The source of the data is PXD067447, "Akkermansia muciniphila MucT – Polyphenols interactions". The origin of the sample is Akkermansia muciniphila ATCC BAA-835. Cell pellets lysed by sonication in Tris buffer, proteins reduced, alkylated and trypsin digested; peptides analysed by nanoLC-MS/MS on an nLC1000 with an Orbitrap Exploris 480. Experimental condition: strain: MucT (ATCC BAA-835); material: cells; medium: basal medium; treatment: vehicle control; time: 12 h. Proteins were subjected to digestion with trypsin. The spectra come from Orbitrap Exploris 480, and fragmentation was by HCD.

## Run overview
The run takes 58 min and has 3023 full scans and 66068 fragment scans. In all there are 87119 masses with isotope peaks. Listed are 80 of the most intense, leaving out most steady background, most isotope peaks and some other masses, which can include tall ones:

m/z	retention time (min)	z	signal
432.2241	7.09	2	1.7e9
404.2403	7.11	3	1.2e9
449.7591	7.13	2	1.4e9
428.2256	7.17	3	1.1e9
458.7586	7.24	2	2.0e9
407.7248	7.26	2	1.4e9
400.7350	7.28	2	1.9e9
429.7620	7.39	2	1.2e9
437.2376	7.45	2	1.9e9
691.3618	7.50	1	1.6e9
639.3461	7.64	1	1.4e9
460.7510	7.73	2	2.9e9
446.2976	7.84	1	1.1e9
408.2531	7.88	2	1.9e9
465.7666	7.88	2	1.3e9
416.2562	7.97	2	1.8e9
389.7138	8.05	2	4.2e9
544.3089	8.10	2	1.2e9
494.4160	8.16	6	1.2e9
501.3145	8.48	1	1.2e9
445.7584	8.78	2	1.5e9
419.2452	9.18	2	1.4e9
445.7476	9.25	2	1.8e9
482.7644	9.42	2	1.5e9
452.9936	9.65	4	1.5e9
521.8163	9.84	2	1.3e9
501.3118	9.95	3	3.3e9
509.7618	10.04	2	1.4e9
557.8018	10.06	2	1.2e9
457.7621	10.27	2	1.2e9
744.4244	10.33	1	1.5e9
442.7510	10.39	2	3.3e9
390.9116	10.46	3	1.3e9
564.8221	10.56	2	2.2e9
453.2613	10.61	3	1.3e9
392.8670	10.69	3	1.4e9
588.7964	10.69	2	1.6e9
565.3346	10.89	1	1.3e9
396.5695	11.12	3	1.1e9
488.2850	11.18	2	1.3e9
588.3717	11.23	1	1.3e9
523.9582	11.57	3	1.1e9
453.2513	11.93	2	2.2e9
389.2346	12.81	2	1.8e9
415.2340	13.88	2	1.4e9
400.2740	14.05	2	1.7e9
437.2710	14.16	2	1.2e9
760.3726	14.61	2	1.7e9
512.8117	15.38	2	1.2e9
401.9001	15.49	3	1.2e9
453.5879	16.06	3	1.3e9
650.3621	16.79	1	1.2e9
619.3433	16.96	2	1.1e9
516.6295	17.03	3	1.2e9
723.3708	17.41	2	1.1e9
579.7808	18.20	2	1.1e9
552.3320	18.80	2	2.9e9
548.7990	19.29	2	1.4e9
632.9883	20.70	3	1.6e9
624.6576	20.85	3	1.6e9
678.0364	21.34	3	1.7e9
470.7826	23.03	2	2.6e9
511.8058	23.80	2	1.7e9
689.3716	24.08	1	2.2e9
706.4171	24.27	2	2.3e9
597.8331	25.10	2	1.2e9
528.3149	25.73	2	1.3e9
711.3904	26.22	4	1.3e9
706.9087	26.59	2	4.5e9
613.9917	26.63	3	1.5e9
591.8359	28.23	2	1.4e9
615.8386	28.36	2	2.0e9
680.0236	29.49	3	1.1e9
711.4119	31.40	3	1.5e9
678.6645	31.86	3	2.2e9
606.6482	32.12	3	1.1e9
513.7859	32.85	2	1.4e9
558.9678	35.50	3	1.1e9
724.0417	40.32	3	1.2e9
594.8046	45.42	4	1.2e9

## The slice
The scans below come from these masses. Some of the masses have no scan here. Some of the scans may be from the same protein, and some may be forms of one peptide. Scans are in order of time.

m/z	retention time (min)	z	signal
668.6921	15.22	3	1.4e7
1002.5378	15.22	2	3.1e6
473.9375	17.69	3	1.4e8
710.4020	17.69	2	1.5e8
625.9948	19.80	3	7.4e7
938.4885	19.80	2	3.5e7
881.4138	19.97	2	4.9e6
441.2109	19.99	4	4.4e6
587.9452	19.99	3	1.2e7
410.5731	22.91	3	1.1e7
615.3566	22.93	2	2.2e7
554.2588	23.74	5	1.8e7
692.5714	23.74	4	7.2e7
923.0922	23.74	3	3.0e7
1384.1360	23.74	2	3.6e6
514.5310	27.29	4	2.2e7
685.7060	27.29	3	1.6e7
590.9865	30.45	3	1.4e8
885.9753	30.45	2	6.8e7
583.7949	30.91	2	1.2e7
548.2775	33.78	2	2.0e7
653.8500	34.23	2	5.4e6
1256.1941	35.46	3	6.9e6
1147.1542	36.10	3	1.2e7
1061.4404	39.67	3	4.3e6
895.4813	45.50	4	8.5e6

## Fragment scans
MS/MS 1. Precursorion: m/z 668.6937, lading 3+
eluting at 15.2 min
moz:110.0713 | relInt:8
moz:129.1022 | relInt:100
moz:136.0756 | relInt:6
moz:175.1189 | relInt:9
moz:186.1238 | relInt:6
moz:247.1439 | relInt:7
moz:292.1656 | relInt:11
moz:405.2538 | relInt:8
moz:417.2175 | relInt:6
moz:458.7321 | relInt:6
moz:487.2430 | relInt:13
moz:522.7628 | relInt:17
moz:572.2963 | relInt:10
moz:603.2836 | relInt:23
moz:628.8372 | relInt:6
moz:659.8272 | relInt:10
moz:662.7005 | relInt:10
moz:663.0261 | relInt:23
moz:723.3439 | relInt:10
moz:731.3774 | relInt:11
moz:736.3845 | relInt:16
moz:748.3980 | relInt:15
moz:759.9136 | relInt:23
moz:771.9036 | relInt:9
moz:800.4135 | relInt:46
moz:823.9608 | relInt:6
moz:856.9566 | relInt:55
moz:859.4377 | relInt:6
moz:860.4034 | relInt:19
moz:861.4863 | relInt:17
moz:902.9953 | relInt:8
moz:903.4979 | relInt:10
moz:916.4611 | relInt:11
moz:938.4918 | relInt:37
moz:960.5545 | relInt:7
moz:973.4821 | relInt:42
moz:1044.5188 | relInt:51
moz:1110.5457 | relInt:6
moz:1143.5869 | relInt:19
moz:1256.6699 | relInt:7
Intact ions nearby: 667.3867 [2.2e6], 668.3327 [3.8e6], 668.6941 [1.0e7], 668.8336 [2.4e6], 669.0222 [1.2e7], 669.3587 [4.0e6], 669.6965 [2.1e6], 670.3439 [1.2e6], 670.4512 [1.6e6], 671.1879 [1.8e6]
Ion assignments: 175.1189 y1, 417.2175 y4, 603.2836 y6, 731.3774 y7, 859.4377 y9, 916.4611 y10, 458.7321 y10++, 973.4821 y11, 487.2430 y11++, 1044.5188 y12, 522.7628 y12++, 1143.5869 y13, 572.2963 y13++, 1256.6699 y14, 628.8372 y14++, 736.3845 y16++, 771.9036 y17++, 800.4135 y18++, 856.9566 y19++, 938.4918 y20++, 292.1656 b2, 405.2538 b3, 748.3980 b7, 861.4863 b8, 960.5545 b9, 186.1238 internal KG, 136.0756 immonium Y
Sequences that fit:
- KYLGASQLVAGGGAKGEQGGR: confident

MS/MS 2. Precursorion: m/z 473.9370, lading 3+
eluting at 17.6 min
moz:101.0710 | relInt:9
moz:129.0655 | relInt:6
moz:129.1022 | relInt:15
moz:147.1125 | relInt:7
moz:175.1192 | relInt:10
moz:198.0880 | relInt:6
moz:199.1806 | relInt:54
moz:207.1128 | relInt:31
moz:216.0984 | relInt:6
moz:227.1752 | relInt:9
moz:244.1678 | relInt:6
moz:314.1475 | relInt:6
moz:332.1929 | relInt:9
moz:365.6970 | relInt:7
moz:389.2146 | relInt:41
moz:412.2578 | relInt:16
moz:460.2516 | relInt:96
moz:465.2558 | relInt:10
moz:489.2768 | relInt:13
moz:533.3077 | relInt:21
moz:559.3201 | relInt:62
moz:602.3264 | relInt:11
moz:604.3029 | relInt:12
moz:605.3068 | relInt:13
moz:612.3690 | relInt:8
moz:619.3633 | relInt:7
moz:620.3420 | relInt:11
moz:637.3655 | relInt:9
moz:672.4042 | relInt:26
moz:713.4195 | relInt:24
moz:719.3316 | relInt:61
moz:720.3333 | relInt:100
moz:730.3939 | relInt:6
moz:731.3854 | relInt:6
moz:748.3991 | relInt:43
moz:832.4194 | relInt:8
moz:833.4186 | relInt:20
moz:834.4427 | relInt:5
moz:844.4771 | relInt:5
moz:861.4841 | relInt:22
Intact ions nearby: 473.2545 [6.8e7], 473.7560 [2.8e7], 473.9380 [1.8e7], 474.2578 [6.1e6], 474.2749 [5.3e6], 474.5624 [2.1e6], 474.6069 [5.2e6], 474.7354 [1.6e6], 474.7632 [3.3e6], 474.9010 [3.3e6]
Compared with scan 1, this peptide measures about 584.27 Da lighter. The peaks in common include that scan's b7 and b8. Moved by the same mass: scan 1's y7 to 147.1125 (y1 here), y10 to 332.1929 (y4 here), y11 to 389.2146 (y5 here), y12 to 460.2516 (y6 here), y13 to 559.3201 (y7 here).
Ion assignments: 147.1125 y1, 332.1929 y4, 389.2146 y5, 460.2516 y6, 559.3201 y7, 672.4042 y8, 533.3077 b5, 620.3420 b6, 748.3991 b7, 861.4841 b8, 129.1022 y1-H2O, 602.3264 b6-H2O, 730.3939 b7-H2O, 365.6970 b7-H2O++, 129.0655 internal GA, 198.0880 internal SQ-H2O, 216.0984 internal SQ, 412.2578 internal QLVA, 101.0710 immonium Q
Sequences that fit:
- KYLGASQLVAGGGAK: confident
Probably co-isolated: LIDDLNSR (2+), giving 175.1192 y1, 227.1752 b2, 489.2768 y4, 604.3029 y5, 719.3316 y6, 832.4194 y7

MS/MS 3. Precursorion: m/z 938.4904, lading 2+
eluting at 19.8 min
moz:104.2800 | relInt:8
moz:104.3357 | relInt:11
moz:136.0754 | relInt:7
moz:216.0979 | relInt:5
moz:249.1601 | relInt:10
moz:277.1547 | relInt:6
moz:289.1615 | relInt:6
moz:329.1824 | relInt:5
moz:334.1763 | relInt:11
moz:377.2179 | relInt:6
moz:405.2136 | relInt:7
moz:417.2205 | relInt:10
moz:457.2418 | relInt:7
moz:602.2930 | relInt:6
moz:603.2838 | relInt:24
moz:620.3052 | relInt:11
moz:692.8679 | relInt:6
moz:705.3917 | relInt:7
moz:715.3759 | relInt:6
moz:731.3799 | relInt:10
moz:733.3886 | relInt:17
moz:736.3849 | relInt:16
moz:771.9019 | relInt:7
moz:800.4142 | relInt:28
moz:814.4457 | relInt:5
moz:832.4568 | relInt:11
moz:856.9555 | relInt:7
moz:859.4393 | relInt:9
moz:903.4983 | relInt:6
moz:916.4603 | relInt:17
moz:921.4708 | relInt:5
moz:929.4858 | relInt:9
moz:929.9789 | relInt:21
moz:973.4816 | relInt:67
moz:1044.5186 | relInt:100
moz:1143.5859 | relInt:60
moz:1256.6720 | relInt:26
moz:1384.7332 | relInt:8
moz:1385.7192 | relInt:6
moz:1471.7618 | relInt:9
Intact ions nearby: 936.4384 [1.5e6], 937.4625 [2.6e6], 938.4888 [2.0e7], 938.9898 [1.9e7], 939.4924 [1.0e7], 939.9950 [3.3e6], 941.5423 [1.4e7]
Relative to scan 1, this peptide measures about 128.09 Da lighter. The peaks in common include that scan's y11, y12, y13, y14, y16++, y17++, y18++ and y19++. Shifted by that mass: scan 1's b3 to 277.1547 (b2 here), b7 to 620.3052 (b6 here), b8 to 733.3886 (b7 here), b9 to 832.4568 (b8 here).
Ion assignments: 289.1615 y3, 417.2205 y4, 603.2838 y6, 731.3799 y7, 859.4393 y9, 916.4603 y10, 973.4816 y11, 1044.5186 y12, 1143.5859 y13, 1256.6720 y14, 1384.7332 y15, 692.8679 y15++, 1471.7618 y16, 736.3849 y16++, 771.9019 y17++, 800.4142 y18++, 856.9555 y19++, 277.1547 b2, 334.1763 b3, 405.2136 b4, 620.3052 b6, 733.3886 b7, 832.4568 b8, 903.4983 b9, 602.2930 b6-H2O, 715.3759 b7-H2O, 814.4457 b8-H2O, 249.1601 a2, 377.2179 a4, 705.3917 a7, 929.4858 p-H2O++, 929.9789 p-NH3++, 216.0979 internal SQ, 329.1824 internal SQL, 136.0754 immonium Y
Sequences that fit:
- YLGASQLVAGGGAKGEQGGR: confident

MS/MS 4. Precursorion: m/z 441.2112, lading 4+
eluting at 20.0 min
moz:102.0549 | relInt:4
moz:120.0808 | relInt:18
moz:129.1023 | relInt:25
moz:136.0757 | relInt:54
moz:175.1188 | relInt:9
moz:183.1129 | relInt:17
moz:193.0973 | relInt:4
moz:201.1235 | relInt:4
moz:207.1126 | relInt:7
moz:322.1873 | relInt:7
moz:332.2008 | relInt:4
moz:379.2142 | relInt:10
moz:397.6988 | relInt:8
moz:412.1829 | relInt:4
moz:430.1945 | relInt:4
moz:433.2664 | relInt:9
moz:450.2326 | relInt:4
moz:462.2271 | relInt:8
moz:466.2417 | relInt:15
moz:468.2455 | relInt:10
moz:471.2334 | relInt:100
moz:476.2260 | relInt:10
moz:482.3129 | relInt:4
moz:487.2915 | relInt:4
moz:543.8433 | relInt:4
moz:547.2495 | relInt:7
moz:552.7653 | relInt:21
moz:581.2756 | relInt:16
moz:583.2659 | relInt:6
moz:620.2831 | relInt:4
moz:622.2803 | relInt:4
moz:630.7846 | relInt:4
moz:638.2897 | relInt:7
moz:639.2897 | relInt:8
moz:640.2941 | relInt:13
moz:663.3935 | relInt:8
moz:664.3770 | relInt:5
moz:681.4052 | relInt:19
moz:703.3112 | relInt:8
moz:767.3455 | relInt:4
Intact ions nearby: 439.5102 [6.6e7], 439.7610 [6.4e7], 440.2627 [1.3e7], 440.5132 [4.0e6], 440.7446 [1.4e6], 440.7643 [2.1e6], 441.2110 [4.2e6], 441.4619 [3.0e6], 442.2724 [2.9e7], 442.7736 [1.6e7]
Ion assignments: 175.1188 y1, 322.1873 y2, 466.2417 y4, 638.2897 y6, 397.6988 y7++, 471.2334 y8++, 552.7653 y9++, 703.3112 y12++, 620.2831 y6-H2O, 462.2271 y8-H2O++, 468.2455 b4-H2O, 640.2941 b6-H2O, 102.0549 a1, 201.1235 a2, 430.1945 internal KEDG, 476.2260 internal FRGD, 120.0808 immonium F, 136.0757 immonium Y
Sequences that fit:
- EVKEDGYFRGDSGFR: confident

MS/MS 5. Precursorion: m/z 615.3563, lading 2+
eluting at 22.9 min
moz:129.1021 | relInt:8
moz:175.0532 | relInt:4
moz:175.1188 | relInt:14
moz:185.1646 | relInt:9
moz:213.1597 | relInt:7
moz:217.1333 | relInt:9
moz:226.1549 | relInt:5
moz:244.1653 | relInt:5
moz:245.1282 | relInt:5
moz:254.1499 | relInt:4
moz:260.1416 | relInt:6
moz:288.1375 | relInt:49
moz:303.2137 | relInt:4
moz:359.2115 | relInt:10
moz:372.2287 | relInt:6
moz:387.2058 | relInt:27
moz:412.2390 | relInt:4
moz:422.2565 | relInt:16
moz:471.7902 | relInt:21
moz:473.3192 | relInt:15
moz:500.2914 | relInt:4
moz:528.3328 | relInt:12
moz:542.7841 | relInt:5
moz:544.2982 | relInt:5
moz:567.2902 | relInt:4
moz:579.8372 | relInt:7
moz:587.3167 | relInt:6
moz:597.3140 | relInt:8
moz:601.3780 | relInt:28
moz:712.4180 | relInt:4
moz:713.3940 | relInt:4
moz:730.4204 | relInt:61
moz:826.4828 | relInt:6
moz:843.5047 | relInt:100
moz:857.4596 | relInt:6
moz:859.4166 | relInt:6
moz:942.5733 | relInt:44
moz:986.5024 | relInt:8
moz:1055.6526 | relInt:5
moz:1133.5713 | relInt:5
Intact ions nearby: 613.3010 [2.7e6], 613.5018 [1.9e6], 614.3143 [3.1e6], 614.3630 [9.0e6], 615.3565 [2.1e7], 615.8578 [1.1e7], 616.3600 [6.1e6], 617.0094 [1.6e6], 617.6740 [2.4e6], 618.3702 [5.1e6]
Ion assignments: 175.1188 y1, 303.2137 y2, 473.3192 y4, 601.3780 y5, 730.4204 y6, 843.5047 y7, 422.2565 y7++, 942.5733 y8, 471.7902 y8++, 1055.6526 y9, 528.3328 y9++, 579.8372 y10++, 175.0532 b2, 288.1375 b3, 387.2058 b4, 500.2914 b5, 713.3940 y6-NH3, 826.4828 y7-NH3, 260.1416 a3, 359.2115 a4, 185.1646 internal IV-CO, 213.1597 internal IV
Sequences that fit:
- ACIVLEQGLKR: confident

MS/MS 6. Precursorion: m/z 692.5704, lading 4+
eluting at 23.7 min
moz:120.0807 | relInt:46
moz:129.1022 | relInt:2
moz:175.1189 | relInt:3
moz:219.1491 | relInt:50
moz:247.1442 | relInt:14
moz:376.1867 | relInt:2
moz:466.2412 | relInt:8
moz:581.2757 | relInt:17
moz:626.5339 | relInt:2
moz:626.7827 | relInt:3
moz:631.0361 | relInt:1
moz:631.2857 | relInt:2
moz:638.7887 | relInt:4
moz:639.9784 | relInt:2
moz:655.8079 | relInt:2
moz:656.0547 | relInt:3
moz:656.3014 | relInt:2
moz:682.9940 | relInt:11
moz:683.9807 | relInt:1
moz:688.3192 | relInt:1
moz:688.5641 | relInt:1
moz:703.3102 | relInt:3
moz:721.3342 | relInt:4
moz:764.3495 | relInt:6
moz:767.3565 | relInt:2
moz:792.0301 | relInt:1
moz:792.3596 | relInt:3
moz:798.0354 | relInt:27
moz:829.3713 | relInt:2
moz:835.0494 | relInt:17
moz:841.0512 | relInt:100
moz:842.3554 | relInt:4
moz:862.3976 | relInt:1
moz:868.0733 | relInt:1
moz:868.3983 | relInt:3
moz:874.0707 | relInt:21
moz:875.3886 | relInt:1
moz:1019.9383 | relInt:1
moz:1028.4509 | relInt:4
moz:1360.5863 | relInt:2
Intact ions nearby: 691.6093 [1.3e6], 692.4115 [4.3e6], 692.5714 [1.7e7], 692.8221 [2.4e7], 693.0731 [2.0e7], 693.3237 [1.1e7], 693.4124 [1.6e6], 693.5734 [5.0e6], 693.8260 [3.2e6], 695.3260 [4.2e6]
Compared with scan 4, the neutral mass is about 1005.44 Da heavier. Recurring here: scan 4's y1, y4 and y12++.
Ion assignments: 175.1189 y1, 466.2412 y4, 638.7887 y11++, 703.3102 y12++, 767.3565 y13++, 639.9784 y16+++, 682.9940 y17+++, 721.3342 y18+++, 764.3495 y19+++, 798.0354 y20+++, 841.0512 y21+++, 631.0361 y21++++, 874.0707 y22+++, 655.8079 y22++++, 247.1442 b2, 376.1867 b3, 219.1491 a2, 688.3192 p-NH3++++, 120.0807 immonium F, 631.2857 y21++++ iso1, 656.0547 y22++++ iso1, 656.3014 y22++++ iso2, 688.5641 p-NH3++++ iso1
Sequences that fit:
- FVETEDEREVKEDGYFRGDSGFR: confident

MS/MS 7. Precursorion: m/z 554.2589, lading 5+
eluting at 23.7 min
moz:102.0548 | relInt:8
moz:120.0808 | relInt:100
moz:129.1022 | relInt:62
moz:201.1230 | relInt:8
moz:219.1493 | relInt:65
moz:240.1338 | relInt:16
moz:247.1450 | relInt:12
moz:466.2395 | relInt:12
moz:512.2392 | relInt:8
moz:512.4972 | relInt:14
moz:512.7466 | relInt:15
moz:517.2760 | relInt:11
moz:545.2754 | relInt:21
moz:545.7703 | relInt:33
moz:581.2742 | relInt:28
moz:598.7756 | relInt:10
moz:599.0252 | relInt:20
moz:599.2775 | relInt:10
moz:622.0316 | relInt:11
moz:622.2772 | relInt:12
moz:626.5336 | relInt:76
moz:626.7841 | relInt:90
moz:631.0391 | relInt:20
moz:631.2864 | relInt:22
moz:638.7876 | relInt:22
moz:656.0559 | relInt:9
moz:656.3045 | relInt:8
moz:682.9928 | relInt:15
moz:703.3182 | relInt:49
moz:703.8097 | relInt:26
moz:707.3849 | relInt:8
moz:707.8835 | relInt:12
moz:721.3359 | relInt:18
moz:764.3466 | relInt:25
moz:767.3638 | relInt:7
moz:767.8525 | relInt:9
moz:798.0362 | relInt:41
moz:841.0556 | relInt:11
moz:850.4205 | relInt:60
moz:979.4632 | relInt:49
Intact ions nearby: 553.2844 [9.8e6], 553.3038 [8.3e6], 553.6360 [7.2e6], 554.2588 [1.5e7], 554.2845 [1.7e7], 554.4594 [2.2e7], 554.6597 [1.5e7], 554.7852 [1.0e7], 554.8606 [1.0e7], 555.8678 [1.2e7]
Same neutral mass as scan 6, in a different charge state and at about the same time. Recurring here: that scan's y11++, y12++, y13++, y17+++, y18+++, y19+++, y20+++ and y21+++.
Ion assignments: 466.2395 y4, 581.2742 y5, 638.7876 y11++, 703.3182 y12++, 767.3638 y13++, 682.9928 y17+++, 721.3359 y18+++, 764.3466 y19+++, 798.0362 y20+++, 841.0556 y21+++, 247.1450 b2, 219.1493 a2, 102.0548 immonium E, 120.0808 immonium F
Sequences that fit:
- FVETEDEREVKEDGYFRGDSGFR: probable

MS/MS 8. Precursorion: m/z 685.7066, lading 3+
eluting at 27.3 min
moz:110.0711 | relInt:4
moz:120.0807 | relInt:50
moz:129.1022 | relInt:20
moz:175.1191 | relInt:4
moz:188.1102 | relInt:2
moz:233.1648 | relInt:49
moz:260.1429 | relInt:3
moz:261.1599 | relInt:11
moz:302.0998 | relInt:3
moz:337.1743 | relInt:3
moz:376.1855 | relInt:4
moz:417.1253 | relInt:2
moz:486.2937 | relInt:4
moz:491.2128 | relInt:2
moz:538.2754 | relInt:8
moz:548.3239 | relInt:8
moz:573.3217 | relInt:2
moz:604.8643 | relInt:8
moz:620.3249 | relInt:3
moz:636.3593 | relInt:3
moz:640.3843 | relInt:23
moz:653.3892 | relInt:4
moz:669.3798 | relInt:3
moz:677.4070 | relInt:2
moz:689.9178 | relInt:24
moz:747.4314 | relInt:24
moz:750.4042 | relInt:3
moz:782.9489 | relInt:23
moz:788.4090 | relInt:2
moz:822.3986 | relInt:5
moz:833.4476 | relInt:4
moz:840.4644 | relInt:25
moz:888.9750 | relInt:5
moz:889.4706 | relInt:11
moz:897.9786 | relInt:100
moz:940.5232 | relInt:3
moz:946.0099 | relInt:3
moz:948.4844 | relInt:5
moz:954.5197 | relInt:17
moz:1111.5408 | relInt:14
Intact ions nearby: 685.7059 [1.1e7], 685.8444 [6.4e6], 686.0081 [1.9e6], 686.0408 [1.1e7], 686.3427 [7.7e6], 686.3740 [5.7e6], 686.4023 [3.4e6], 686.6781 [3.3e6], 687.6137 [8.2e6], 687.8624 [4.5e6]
Ion assignments: 175.1191 y1, 653.3892 y5, 548.3239 y9++, 604.8643 y10++, 640.3843 y11++, 689.9178 y12++, 747.4314 y13++, 782.9489 y14++, 840.4644 y15++, 897.9786 y16++, 954.5197 y17++, 261.1599 b2, 376.1855 b3, 491.2128 b4, 636.3593 y5-NH3, 888.9750 y16-H2O++, 889.4706 y16-NH3++, 946.0099 y17-NH3++, 233.1648 a2, 302.0998 internal DDA, 417.1253 internal DDAD, 120.0807 immonium F
Sequences that fit:
- FLDDADVALSLKNPPRQR: confident

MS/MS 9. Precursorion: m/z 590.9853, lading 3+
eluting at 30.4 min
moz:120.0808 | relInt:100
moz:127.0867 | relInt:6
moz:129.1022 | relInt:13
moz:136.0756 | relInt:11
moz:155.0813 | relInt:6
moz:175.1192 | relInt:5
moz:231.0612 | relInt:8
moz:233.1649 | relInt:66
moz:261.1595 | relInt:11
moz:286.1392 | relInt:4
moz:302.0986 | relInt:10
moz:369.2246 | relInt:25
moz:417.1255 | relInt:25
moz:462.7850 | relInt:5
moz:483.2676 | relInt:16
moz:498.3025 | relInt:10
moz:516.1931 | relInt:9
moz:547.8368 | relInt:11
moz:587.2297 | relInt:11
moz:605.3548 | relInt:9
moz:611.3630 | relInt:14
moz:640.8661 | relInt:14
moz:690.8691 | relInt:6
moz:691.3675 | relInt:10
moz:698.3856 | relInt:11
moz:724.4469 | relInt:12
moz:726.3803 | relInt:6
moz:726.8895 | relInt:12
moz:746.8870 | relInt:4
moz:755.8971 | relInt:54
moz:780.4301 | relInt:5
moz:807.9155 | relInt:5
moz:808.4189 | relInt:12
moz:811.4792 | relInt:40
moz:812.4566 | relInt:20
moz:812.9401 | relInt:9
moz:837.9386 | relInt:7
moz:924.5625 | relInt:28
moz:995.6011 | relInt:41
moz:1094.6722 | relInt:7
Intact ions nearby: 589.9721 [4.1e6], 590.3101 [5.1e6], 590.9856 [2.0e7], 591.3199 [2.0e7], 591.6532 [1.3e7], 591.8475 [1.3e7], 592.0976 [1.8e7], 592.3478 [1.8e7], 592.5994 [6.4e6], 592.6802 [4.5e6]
Relative to scan 8, this peptide measures about 284.16 Da lighter. Recurring here: scan 8's b2 and y1. Moved by the same mass, divided by the ion's charge: that scan's y5 to 369.2246 (y3 here), y10++ to 462.7850 (y8++ here), y11++ to 498.3025 (y9++ here), y12++ to 547.8368 (y10++ here), y13++ to 605.3548 (y11++ here).
Ion assignments: 175.1192 y1, 369.2246 y3, 483.2676 y4, 611.3630 y5, 724.4469 y6, 811.4792 y7, 924.5625 y8, 462.7850 y8++, 995.6011 y9, 498.3025 y9++, 1094.6722 y10, 547.8368 y10++, 605.3548 y11++, 640.8661 y12++, 698.3856 y13++, 755.8971 y14++, 261.1595 b2, 746.8870 y14-H2O++, 233.1649 a2, 231.0612 internal DD, 286.1392 internal ADV, 302.0986 internal DDA, 417.1255 internal DDAD, 120.0808 immonium F
Sequences that fit:
- FLDDADVALSLKNPPR: confident

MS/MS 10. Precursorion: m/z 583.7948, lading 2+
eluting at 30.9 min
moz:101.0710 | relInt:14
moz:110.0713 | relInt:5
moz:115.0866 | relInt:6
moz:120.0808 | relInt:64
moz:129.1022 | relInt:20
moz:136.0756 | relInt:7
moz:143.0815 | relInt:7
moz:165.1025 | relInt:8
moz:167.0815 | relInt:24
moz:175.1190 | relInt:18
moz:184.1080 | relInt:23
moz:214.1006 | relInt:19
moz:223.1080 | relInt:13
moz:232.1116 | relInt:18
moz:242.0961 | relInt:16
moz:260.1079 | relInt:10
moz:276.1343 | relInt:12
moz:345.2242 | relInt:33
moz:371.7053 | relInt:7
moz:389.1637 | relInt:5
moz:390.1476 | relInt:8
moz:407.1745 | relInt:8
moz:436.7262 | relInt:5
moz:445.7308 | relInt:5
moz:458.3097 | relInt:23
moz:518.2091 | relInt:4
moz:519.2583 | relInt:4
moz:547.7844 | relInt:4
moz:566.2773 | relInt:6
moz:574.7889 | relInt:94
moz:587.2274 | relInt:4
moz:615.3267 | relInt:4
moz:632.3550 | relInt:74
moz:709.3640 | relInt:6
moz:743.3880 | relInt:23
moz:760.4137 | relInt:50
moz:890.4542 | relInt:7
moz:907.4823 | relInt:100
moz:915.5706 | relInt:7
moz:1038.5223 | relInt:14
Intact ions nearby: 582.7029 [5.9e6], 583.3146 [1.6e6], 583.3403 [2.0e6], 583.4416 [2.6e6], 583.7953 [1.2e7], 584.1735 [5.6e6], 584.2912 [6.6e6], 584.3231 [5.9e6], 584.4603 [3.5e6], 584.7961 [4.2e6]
Ion assignments: 175.1190 y1, 345.2242 y3, 458.3097 y4, 632.3550 y5, 760.4137 y6, 907.4823 y7, 1038.5223 y8, 260.1079 b2, 407.1745 b3, 615.3267 y5-NH3, 743.3880 y6-NH3, 890.4542 y7-NH3, 445.7308 y7-NH3++, 242.0961 b2-H2O, 389.1637 b3-H2O, 390.1476 b3-NH3, 518.2091 b4-NH3, 101.0710 a1, 232.1116 a2, 574.7889 p-H2O++, 276.1343 internal FQ, 120.0808 immonium F
Sequences that fit:
- QMFQC[Propionamide]LGLR: probable

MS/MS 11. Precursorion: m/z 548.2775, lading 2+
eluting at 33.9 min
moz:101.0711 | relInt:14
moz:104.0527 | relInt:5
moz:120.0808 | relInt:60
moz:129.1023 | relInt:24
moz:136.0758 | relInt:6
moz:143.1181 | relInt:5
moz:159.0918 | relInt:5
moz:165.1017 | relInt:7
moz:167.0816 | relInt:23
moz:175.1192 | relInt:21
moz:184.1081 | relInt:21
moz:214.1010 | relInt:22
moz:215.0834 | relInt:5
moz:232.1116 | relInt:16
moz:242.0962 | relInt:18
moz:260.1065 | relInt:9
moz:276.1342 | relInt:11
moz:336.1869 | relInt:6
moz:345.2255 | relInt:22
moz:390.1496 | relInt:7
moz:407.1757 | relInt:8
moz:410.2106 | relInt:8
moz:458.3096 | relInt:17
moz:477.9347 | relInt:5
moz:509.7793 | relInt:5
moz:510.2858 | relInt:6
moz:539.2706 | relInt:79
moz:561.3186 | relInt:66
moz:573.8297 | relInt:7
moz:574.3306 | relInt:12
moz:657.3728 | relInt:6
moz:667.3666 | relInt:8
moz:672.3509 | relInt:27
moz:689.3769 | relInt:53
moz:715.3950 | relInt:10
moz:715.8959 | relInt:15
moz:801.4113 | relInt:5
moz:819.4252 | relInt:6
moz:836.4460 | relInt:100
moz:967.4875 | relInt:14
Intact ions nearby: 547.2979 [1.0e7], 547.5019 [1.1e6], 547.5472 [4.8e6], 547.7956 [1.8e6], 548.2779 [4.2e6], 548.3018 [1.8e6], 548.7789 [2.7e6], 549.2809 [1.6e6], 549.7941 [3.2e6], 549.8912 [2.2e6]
Relative to scan 10, the neutral mass is about 71.03 Da lighter. The peaks in common include scan 10's b2, b3, y1, y3 and y4. Moved by the same mass: that scan's y5 to 561.3186, y6 to 689.3769, y7 to 836.4460, y8 to 967.4875.
Ion assignments: 175.1192 y1, 345.2255 y3, 458.3096 y4, 561.3186 y5, 689.3769 y6, 836.4460 y7, 967.4875 y8, 260.1065 b2, 407.1757 b3, 672.3509 y6-NH3, 819.4252 y7-NH3, 410.2106 y7-NH3++, 242.0962 b2-H2O, 390.1496 b3-NH3, 101.0711 a1, 232.1116 a2, 539.2706 p-H2O++, 276.1342 internal FQ, 104.0527 immonium M, 120.0808 immonium F
Sequences that fit:
- QMFQCLGLR: confident

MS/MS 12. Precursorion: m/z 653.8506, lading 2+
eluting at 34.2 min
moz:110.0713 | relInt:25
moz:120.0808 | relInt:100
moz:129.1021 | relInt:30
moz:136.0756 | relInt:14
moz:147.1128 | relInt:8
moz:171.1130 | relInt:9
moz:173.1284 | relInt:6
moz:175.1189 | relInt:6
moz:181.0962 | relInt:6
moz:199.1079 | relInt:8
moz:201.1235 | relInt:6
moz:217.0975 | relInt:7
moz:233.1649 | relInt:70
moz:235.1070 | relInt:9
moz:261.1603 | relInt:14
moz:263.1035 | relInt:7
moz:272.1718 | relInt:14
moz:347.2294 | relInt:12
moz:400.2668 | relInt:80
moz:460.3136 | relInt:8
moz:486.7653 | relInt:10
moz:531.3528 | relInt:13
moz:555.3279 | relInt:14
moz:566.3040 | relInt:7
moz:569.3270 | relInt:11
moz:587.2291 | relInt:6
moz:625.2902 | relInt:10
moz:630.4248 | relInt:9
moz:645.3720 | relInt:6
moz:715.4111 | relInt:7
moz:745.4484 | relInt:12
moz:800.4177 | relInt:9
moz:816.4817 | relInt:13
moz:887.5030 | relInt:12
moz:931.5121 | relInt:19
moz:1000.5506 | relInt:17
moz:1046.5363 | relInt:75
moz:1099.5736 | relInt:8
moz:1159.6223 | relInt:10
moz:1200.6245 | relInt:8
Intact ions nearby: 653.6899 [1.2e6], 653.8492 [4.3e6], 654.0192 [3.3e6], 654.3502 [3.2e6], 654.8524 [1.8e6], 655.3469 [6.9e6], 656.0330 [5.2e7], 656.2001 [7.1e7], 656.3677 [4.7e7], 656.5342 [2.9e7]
Against scan 9, the neutral mass is about 464.25 Da lighter. Shared peaks include that scan's b2. Shifted by that mass: that scan's y5 to 147.1128 (y1 here), y7 to 347.2294 (y3 here), y8 to 460.3136 (y4 here), y9 to 531.3528 (y5 here), y10 to 630.4248 (y6 here).
Ion assignments: 147.1128 y1, 347.2294 y3, 460.3136 y4, 531.3528 y5, 630.4248 y6, 745.4484 y7, 816.4817 y8, 931.5121 y9, 1046.5363 y10, 1159.6223 y11, 261.1603 b2, 129.1021 y1-H2O, 233.1649 a2, 171.1130 internal VA, 173.1284 internal LS-CO, 201.1235 internal LS, 120.0808 immonium F
Sequences that fit:
- FLDDADVALSLK: confident

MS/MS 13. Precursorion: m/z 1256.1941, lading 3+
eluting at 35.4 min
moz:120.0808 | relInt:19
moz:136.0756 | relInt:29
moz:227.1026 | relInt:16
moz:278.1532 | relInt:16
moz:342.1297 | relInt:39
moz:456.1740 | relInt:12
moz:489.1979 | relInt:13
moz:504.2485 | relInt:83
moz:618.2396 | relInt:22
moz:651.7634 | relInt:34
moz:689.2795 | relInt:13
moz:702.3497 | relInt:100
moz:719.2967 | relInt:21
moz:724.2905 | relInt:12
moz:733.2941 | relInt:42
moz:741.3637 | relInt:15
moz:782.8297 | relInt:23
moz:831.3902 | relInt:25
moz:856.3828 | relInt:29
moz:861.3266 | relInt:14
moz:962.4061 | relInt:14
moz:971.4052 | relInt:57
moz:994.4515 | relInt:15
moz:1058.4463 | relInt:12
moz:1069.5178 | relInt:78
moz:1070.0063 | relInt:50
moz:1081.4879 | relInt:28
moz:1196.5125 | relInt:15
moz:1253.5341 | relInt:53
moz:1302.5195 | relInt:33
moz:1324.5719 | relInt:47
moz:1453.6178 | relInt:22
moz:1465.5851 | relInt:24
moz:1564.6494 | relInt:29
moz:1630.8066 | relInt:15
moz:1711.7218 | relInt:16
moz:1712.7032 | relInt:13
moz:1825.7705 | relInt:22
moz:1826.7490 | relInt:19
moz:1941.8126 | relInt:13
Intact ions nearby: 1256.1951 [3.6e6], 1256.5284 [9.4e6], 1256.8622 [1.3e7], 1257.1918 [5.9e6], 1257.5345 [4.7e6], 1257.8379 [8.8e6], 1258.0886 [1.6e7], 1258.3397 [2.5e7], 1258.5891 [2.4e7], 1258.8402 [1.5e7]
Ion assignments: 278.1532 y2, 504.2485 y4, 702.3497 y6, 831.3902 y7, 994.4515 y8, 1081.4879 y9, 1196.5125 y10, 1253.5341 y11, 1324.5719 y12, 1453.6178 y13, 1941.8126 y17, 971.4052 y17++, 741.3637 b8, 856.3828 b9, 1058.4463 b11, 1302.5195 b13, 651.7634 b13++, 1465.5851 b14, 733.2941 b14++, 1564.6494 b15, 782.8297 b15++, 1711.7218 b16, 1825.7705 b17, 1826.7490 y16-H2O, 962.4061 y17-H2O++, 724.2905 b14-H2O++, 227.1026 internal PE, 342.1297 internal PED, 456.1740 internal NPED, 489.1979 internal PEDF, 618.2396 internal PEDFE, 689.2795 internal PEDFEA, 120.0808 immonium F, 136.0756 immonium Y
Sequences that fit:
- GEQGGRGVDSDEDYVFNPEDFEAGDSYEPTPEMK: confident

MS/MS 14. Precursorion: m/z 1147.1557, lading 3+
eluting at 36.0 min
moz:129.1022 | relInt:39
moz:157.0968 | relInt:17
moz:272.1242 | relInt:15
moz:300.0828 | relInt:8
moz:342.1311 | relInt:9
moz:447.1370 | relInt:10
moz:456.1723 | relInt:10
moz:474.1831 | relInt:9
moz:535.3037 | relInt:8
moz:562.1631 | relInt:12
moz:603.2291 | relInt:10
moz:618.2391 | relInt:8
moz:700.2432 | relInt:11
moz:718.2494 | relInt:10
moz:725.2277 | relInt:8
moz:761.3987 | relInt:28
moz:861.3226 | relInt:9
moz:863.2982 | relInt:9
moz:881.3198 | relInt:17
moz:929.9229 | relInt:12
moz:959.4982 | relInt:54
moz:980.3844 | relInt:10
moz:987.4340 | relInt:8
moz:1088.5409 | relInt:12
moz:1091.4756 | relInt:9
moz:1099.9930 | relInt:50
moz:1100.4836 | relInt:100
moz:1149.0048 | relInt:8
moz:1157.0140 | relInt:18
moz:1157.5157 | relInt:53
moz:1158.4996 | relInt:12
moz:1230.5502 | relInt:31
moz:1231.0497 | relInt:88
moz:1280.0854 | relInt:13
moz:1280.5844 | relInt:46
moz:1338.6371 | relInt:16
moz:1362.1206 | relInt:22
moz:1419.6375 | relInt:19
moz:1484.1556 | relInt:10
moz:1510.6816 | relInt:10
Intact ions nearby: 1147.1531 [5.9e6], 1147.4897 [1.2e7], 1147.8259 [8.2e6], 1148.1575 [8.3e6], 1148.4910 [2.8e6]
Ion assignments: 535.3037 y4, 761.3987 y6, 959.4982 y8, 1088.5409 y9, 1338.6371 y11, 1510.6816 y13, 1099.9930 y19++, 1157.0140 y20++, 1230.5502 y21++, 1280.0854 y22++, 157.0968 b2, 272.1242 b3, 474.1831 b5, 603.2291 b6, 718.2494 b7, 881.3198 b8, 980.3844 b9, 1091.4756 y19-NH3++, 456.1723 b5-H2O, 700.2432 b7-H2O, 863.2982 b8-H2O, 129.1022 a2, 342.1311 internal PED, 447.1370 internal DSDE, 618.2391 internal PEDFE, 1231.0497 y21++ iso1
Sequences that fit:
- GVDSDEDYVFNPEDFEAGDSYEPTPEMKTR: confident

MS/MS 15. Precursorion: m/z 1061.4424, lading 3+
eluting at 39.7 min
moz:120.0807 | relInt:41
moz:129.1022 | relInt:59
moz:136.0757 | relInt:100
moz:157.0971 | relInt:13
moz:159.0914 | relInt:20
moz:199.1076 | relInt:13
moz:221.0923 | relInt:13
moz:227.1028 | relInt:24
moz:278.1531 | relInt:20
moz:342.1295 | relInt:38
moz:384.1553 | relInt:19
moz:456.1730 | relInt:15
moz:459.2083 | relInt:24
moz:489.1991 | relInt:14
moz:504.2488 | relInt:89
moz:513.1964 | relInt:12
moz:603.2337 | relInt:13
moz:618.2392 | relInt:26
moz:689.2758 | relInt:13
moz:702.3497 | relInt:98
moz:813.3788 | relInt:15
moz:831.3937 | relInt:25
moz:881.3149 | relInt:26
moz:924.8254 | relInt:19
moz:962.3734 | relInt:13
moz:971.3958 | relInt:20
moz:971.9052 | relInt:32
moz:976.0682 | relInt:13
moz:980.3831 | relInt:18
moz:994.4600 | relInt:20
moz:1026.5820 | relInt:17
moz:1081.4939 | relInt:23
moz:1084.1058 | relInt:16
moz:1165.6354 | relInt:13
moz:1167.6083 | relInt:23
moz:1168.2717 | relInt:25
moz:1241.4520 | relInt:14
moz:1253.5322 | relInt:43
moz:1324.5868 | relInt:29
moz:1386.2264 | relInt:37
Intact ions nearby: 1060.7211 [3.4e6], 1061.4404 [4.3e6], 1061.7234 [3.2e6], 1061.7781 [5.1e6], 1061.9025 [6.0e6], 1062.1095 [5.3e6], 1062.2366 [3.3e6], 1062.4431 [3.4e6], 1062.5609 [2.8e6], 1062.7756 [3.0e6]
Relative to scan 14, this peptide measures about 257.14 Da lighter. Shared peaks include that scan's b2, b6, b8 and b9. Moved by the same mass: scan 14's y6 to 504.2488 (y4 here), y8 to 702.3497 (y6 here), y9 to 831.3937 (y7 here), y11 to 1081.4939 (y9 here), y13 to 1253.5322 (y11 here).
Ion assignments: 278.1531 y2, 504.2488 y4, 702.3497 y6, 831.3937 y7, 994.4600 y8, 1081.4939 y9, 1253.5322 y11, 1324.5868 y12, 971.3958 y17++, 157.0971 b2, 603.2337 b6, 881.3149 b8, 980.3831 b9, 813.3788 y7-H2O, 456.1730 b5-H2O, 962.3734 b9-H2O, 129.1022 a2, 199.1076 internal PT, 227.1028 internal PE, 342.1295 internal PED, 489.1991 internal PEDF, 618.2392 internal PEDFE, 689.2758 internal PEDFEA, 120.0807 immonium F, 136.0757 immonium Y, 971.9052 y17++ iso1
Sequences that fit:
- GVDSDEDYVFNPEDFEAGDSYEPTPEMK: probable

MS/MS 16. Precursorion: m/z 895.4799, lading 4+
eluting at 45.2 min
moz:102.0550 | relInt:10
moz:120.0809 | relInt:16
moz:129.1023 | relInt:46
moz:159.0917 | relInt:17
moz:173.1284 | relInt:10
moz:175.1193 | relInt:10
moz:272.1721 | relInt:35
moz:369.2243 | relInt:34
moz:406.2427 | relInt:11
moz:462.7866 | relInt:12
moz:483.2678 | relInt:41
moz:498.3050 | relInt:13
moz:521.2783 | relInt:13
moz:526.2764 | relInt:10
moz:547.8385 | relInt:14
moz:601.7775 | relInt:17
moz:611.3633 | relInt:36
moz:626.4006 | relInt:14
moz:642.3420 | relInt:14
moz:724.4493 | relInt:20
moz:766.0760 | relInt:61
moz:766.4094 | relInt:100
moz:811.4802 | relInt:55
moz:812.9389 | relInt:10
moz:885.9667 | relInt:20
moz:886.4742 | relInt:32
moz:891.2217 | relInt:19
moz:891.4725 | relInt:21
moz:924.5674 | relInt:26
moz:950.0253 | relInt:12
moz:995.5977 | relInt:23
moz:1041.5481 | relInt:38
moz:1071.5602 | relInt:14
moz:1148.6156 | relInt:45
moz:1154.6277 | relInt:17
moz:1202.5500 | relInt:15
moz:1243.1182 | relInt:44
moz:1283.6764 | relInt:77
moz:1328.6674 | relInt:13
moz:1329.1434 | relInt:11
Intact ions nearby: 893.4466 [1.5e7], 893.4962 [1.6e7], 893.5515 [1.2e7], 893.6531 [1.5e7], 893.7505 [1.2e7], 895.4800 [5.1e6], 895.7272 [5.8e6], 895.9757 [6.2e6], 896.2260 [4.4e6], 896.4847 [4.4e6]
Against scan 9, this peptide measures about 1807.96 Da heavier. Shared peaks include that scan's y5, y6, y7, y8, y8++, y9, y9++ and y10++.
Ion assignments: 175.1193 y1, 272.1721 y2, 369.2243 y3, 483.2678 y4, 611.3633 y5, 724.4493 y6, 811.4802 y7, 406.2427 y7++, 924.5674 y8, 462.7866 y8++, 995.5977 y9, 498.3050 y9++, 547.8385 y10++, 885.9667 y16++, 950.0253 y17++, 1071.5602 y19++, 1148.6156 y21++, 766.0760 y21+++, 626.4006 b6, 1041.5481 b10, 521.2783 b10++, 1154.6277 b11, 1283.6764 b12, 642.3420 b12++, 1243.1182 b23++, 120.0809 b2-NH3++, 891.2217 p-NH3++++, 526.2764 internal PGGWK, 102.0550 immonium E, 159.0917 immonium W, 766.4094 y21+++ iso1, 886.4742 y16++ iso1, 891.4725 p-NH3++++ iso1
Sequences that fit:
- VRIGSLWGGDLEPGGWKFLDDADVALSLKNPPR: confident

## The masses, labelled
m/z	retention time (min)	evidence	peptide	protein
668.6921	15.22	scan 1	KYLGASQLVAGGGAKGEQGGR	Pseudouridine synthase (B2UMD6)
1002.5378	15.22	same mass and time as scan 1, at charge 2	KYLGASQLVAGGGAKGEQGGR	Pseudouridine synthase (B2UMD6)
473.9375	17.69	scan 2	KYLGASQLVAGGGAK	Pseudouridine synthase (B2UMD6)
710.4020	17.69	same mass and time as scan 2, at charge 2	KYLGASQLVAGGGAK	Pseudouridine synthase (B2UMD6)
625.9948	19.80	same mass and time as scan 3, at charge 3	YLGASQLVAGGGAKGEQGGR	Pseudouridine synthase (B2UMD6)
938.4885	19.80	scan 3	YLGASQLVAGGGAKGEQGGR	Pseudouridine synthase (B2UMD6)
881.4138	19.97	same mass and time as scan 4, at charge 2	EVKEDGYFRGDSGFR	Pseudouridine synthase (B2UMD6)
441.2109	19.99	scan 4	EVKEDGYFRGDSGFR	Pseudouridine synthase (B2UMD6)
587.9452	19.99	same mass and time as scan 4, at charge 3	EVKEDGYFRGDSGFR	Pseudouridine synthase (B2UMD6)
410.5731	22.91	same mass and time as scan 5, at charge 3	ACIVLEQGLKR	Pseudouridine synthase (B2UMD6)
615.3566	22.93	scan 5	ACIVLEQGLKR	Pseudouridine synthase (B2UMD6)
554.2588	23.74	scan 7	FVETEDEREVKEDGYFRGDSGFR	Pseudouridine synthase (B2UMD6)
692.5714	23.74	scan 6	FVETEDEREVKEDGYFRGDSGFR	Pseudouridine synthase (B2UMD6)
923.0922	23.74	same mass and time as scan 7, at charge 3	FVETEDEREVKEDGYFRGDSGFR	Pseudouridine synthase (B2UMD6)
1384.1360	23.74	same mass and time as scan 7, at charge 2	FVETEDEREVKEDGYFRGDSGFR	Pseudouridine synthase (B2UMD6)
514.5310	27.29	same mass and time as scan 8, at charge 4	FLDDADVALSLKNPPRQR	Pseudouridine synthase (B2UMD6)
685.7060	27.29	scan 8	FLDDADVALSLKNPPRQR	Pseudouridine synthase (B2UMD6)
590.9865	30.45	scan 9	FLDDADVALSLKNPPR	Pseudouridine synthase (B2UMD6)
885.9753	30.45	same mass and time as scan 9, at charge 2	FLDDADVALSLKNPPR	Pseudouridine synthase (B2UMD6)
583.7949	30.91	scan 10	QMFQC[Propionamide]LGLR	Pseudouridine synthase (B2UMD6)
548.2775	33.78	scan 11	QMFQCLGLR	Pseudouridine synthase (B2UMD6)
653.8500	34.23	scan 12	FLDDADVALSLK	Pseudouridine synthase (B2UMD6)
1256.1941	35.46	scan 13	GEQGGRGVDSDEDYVFNPEDFEAGDSYEPTPEMK	Pseudouridine synthase (B2UMD6)
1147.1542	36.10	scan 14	GVDSDEDYVFNPEDFEAGDSYEPTPEMKTR	Pseudouridine synthase (B2UMD6)
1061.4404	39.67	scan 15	GVDSDEDYVFNPEDFEAGDSYEPTPEMK	Pseudouridine synthase (B2UMD6)
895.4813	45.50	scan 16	VRIGSLWGGDLEPGGWKFLDDADVALSLKNPPR	Pseudouridine synthase (B2UMD6)

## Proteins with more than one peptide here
- Scans 1, 2, 3, 4, 5, 6, 7, 8, 9, 10, 11, 12, 13, 14, 15 and 16: 14 peptides of Pseudouridine synthase (Amuc_0242, B2UMD6). These scans cover residues 184-194, 198-206 and 213-321 of its 467 residues.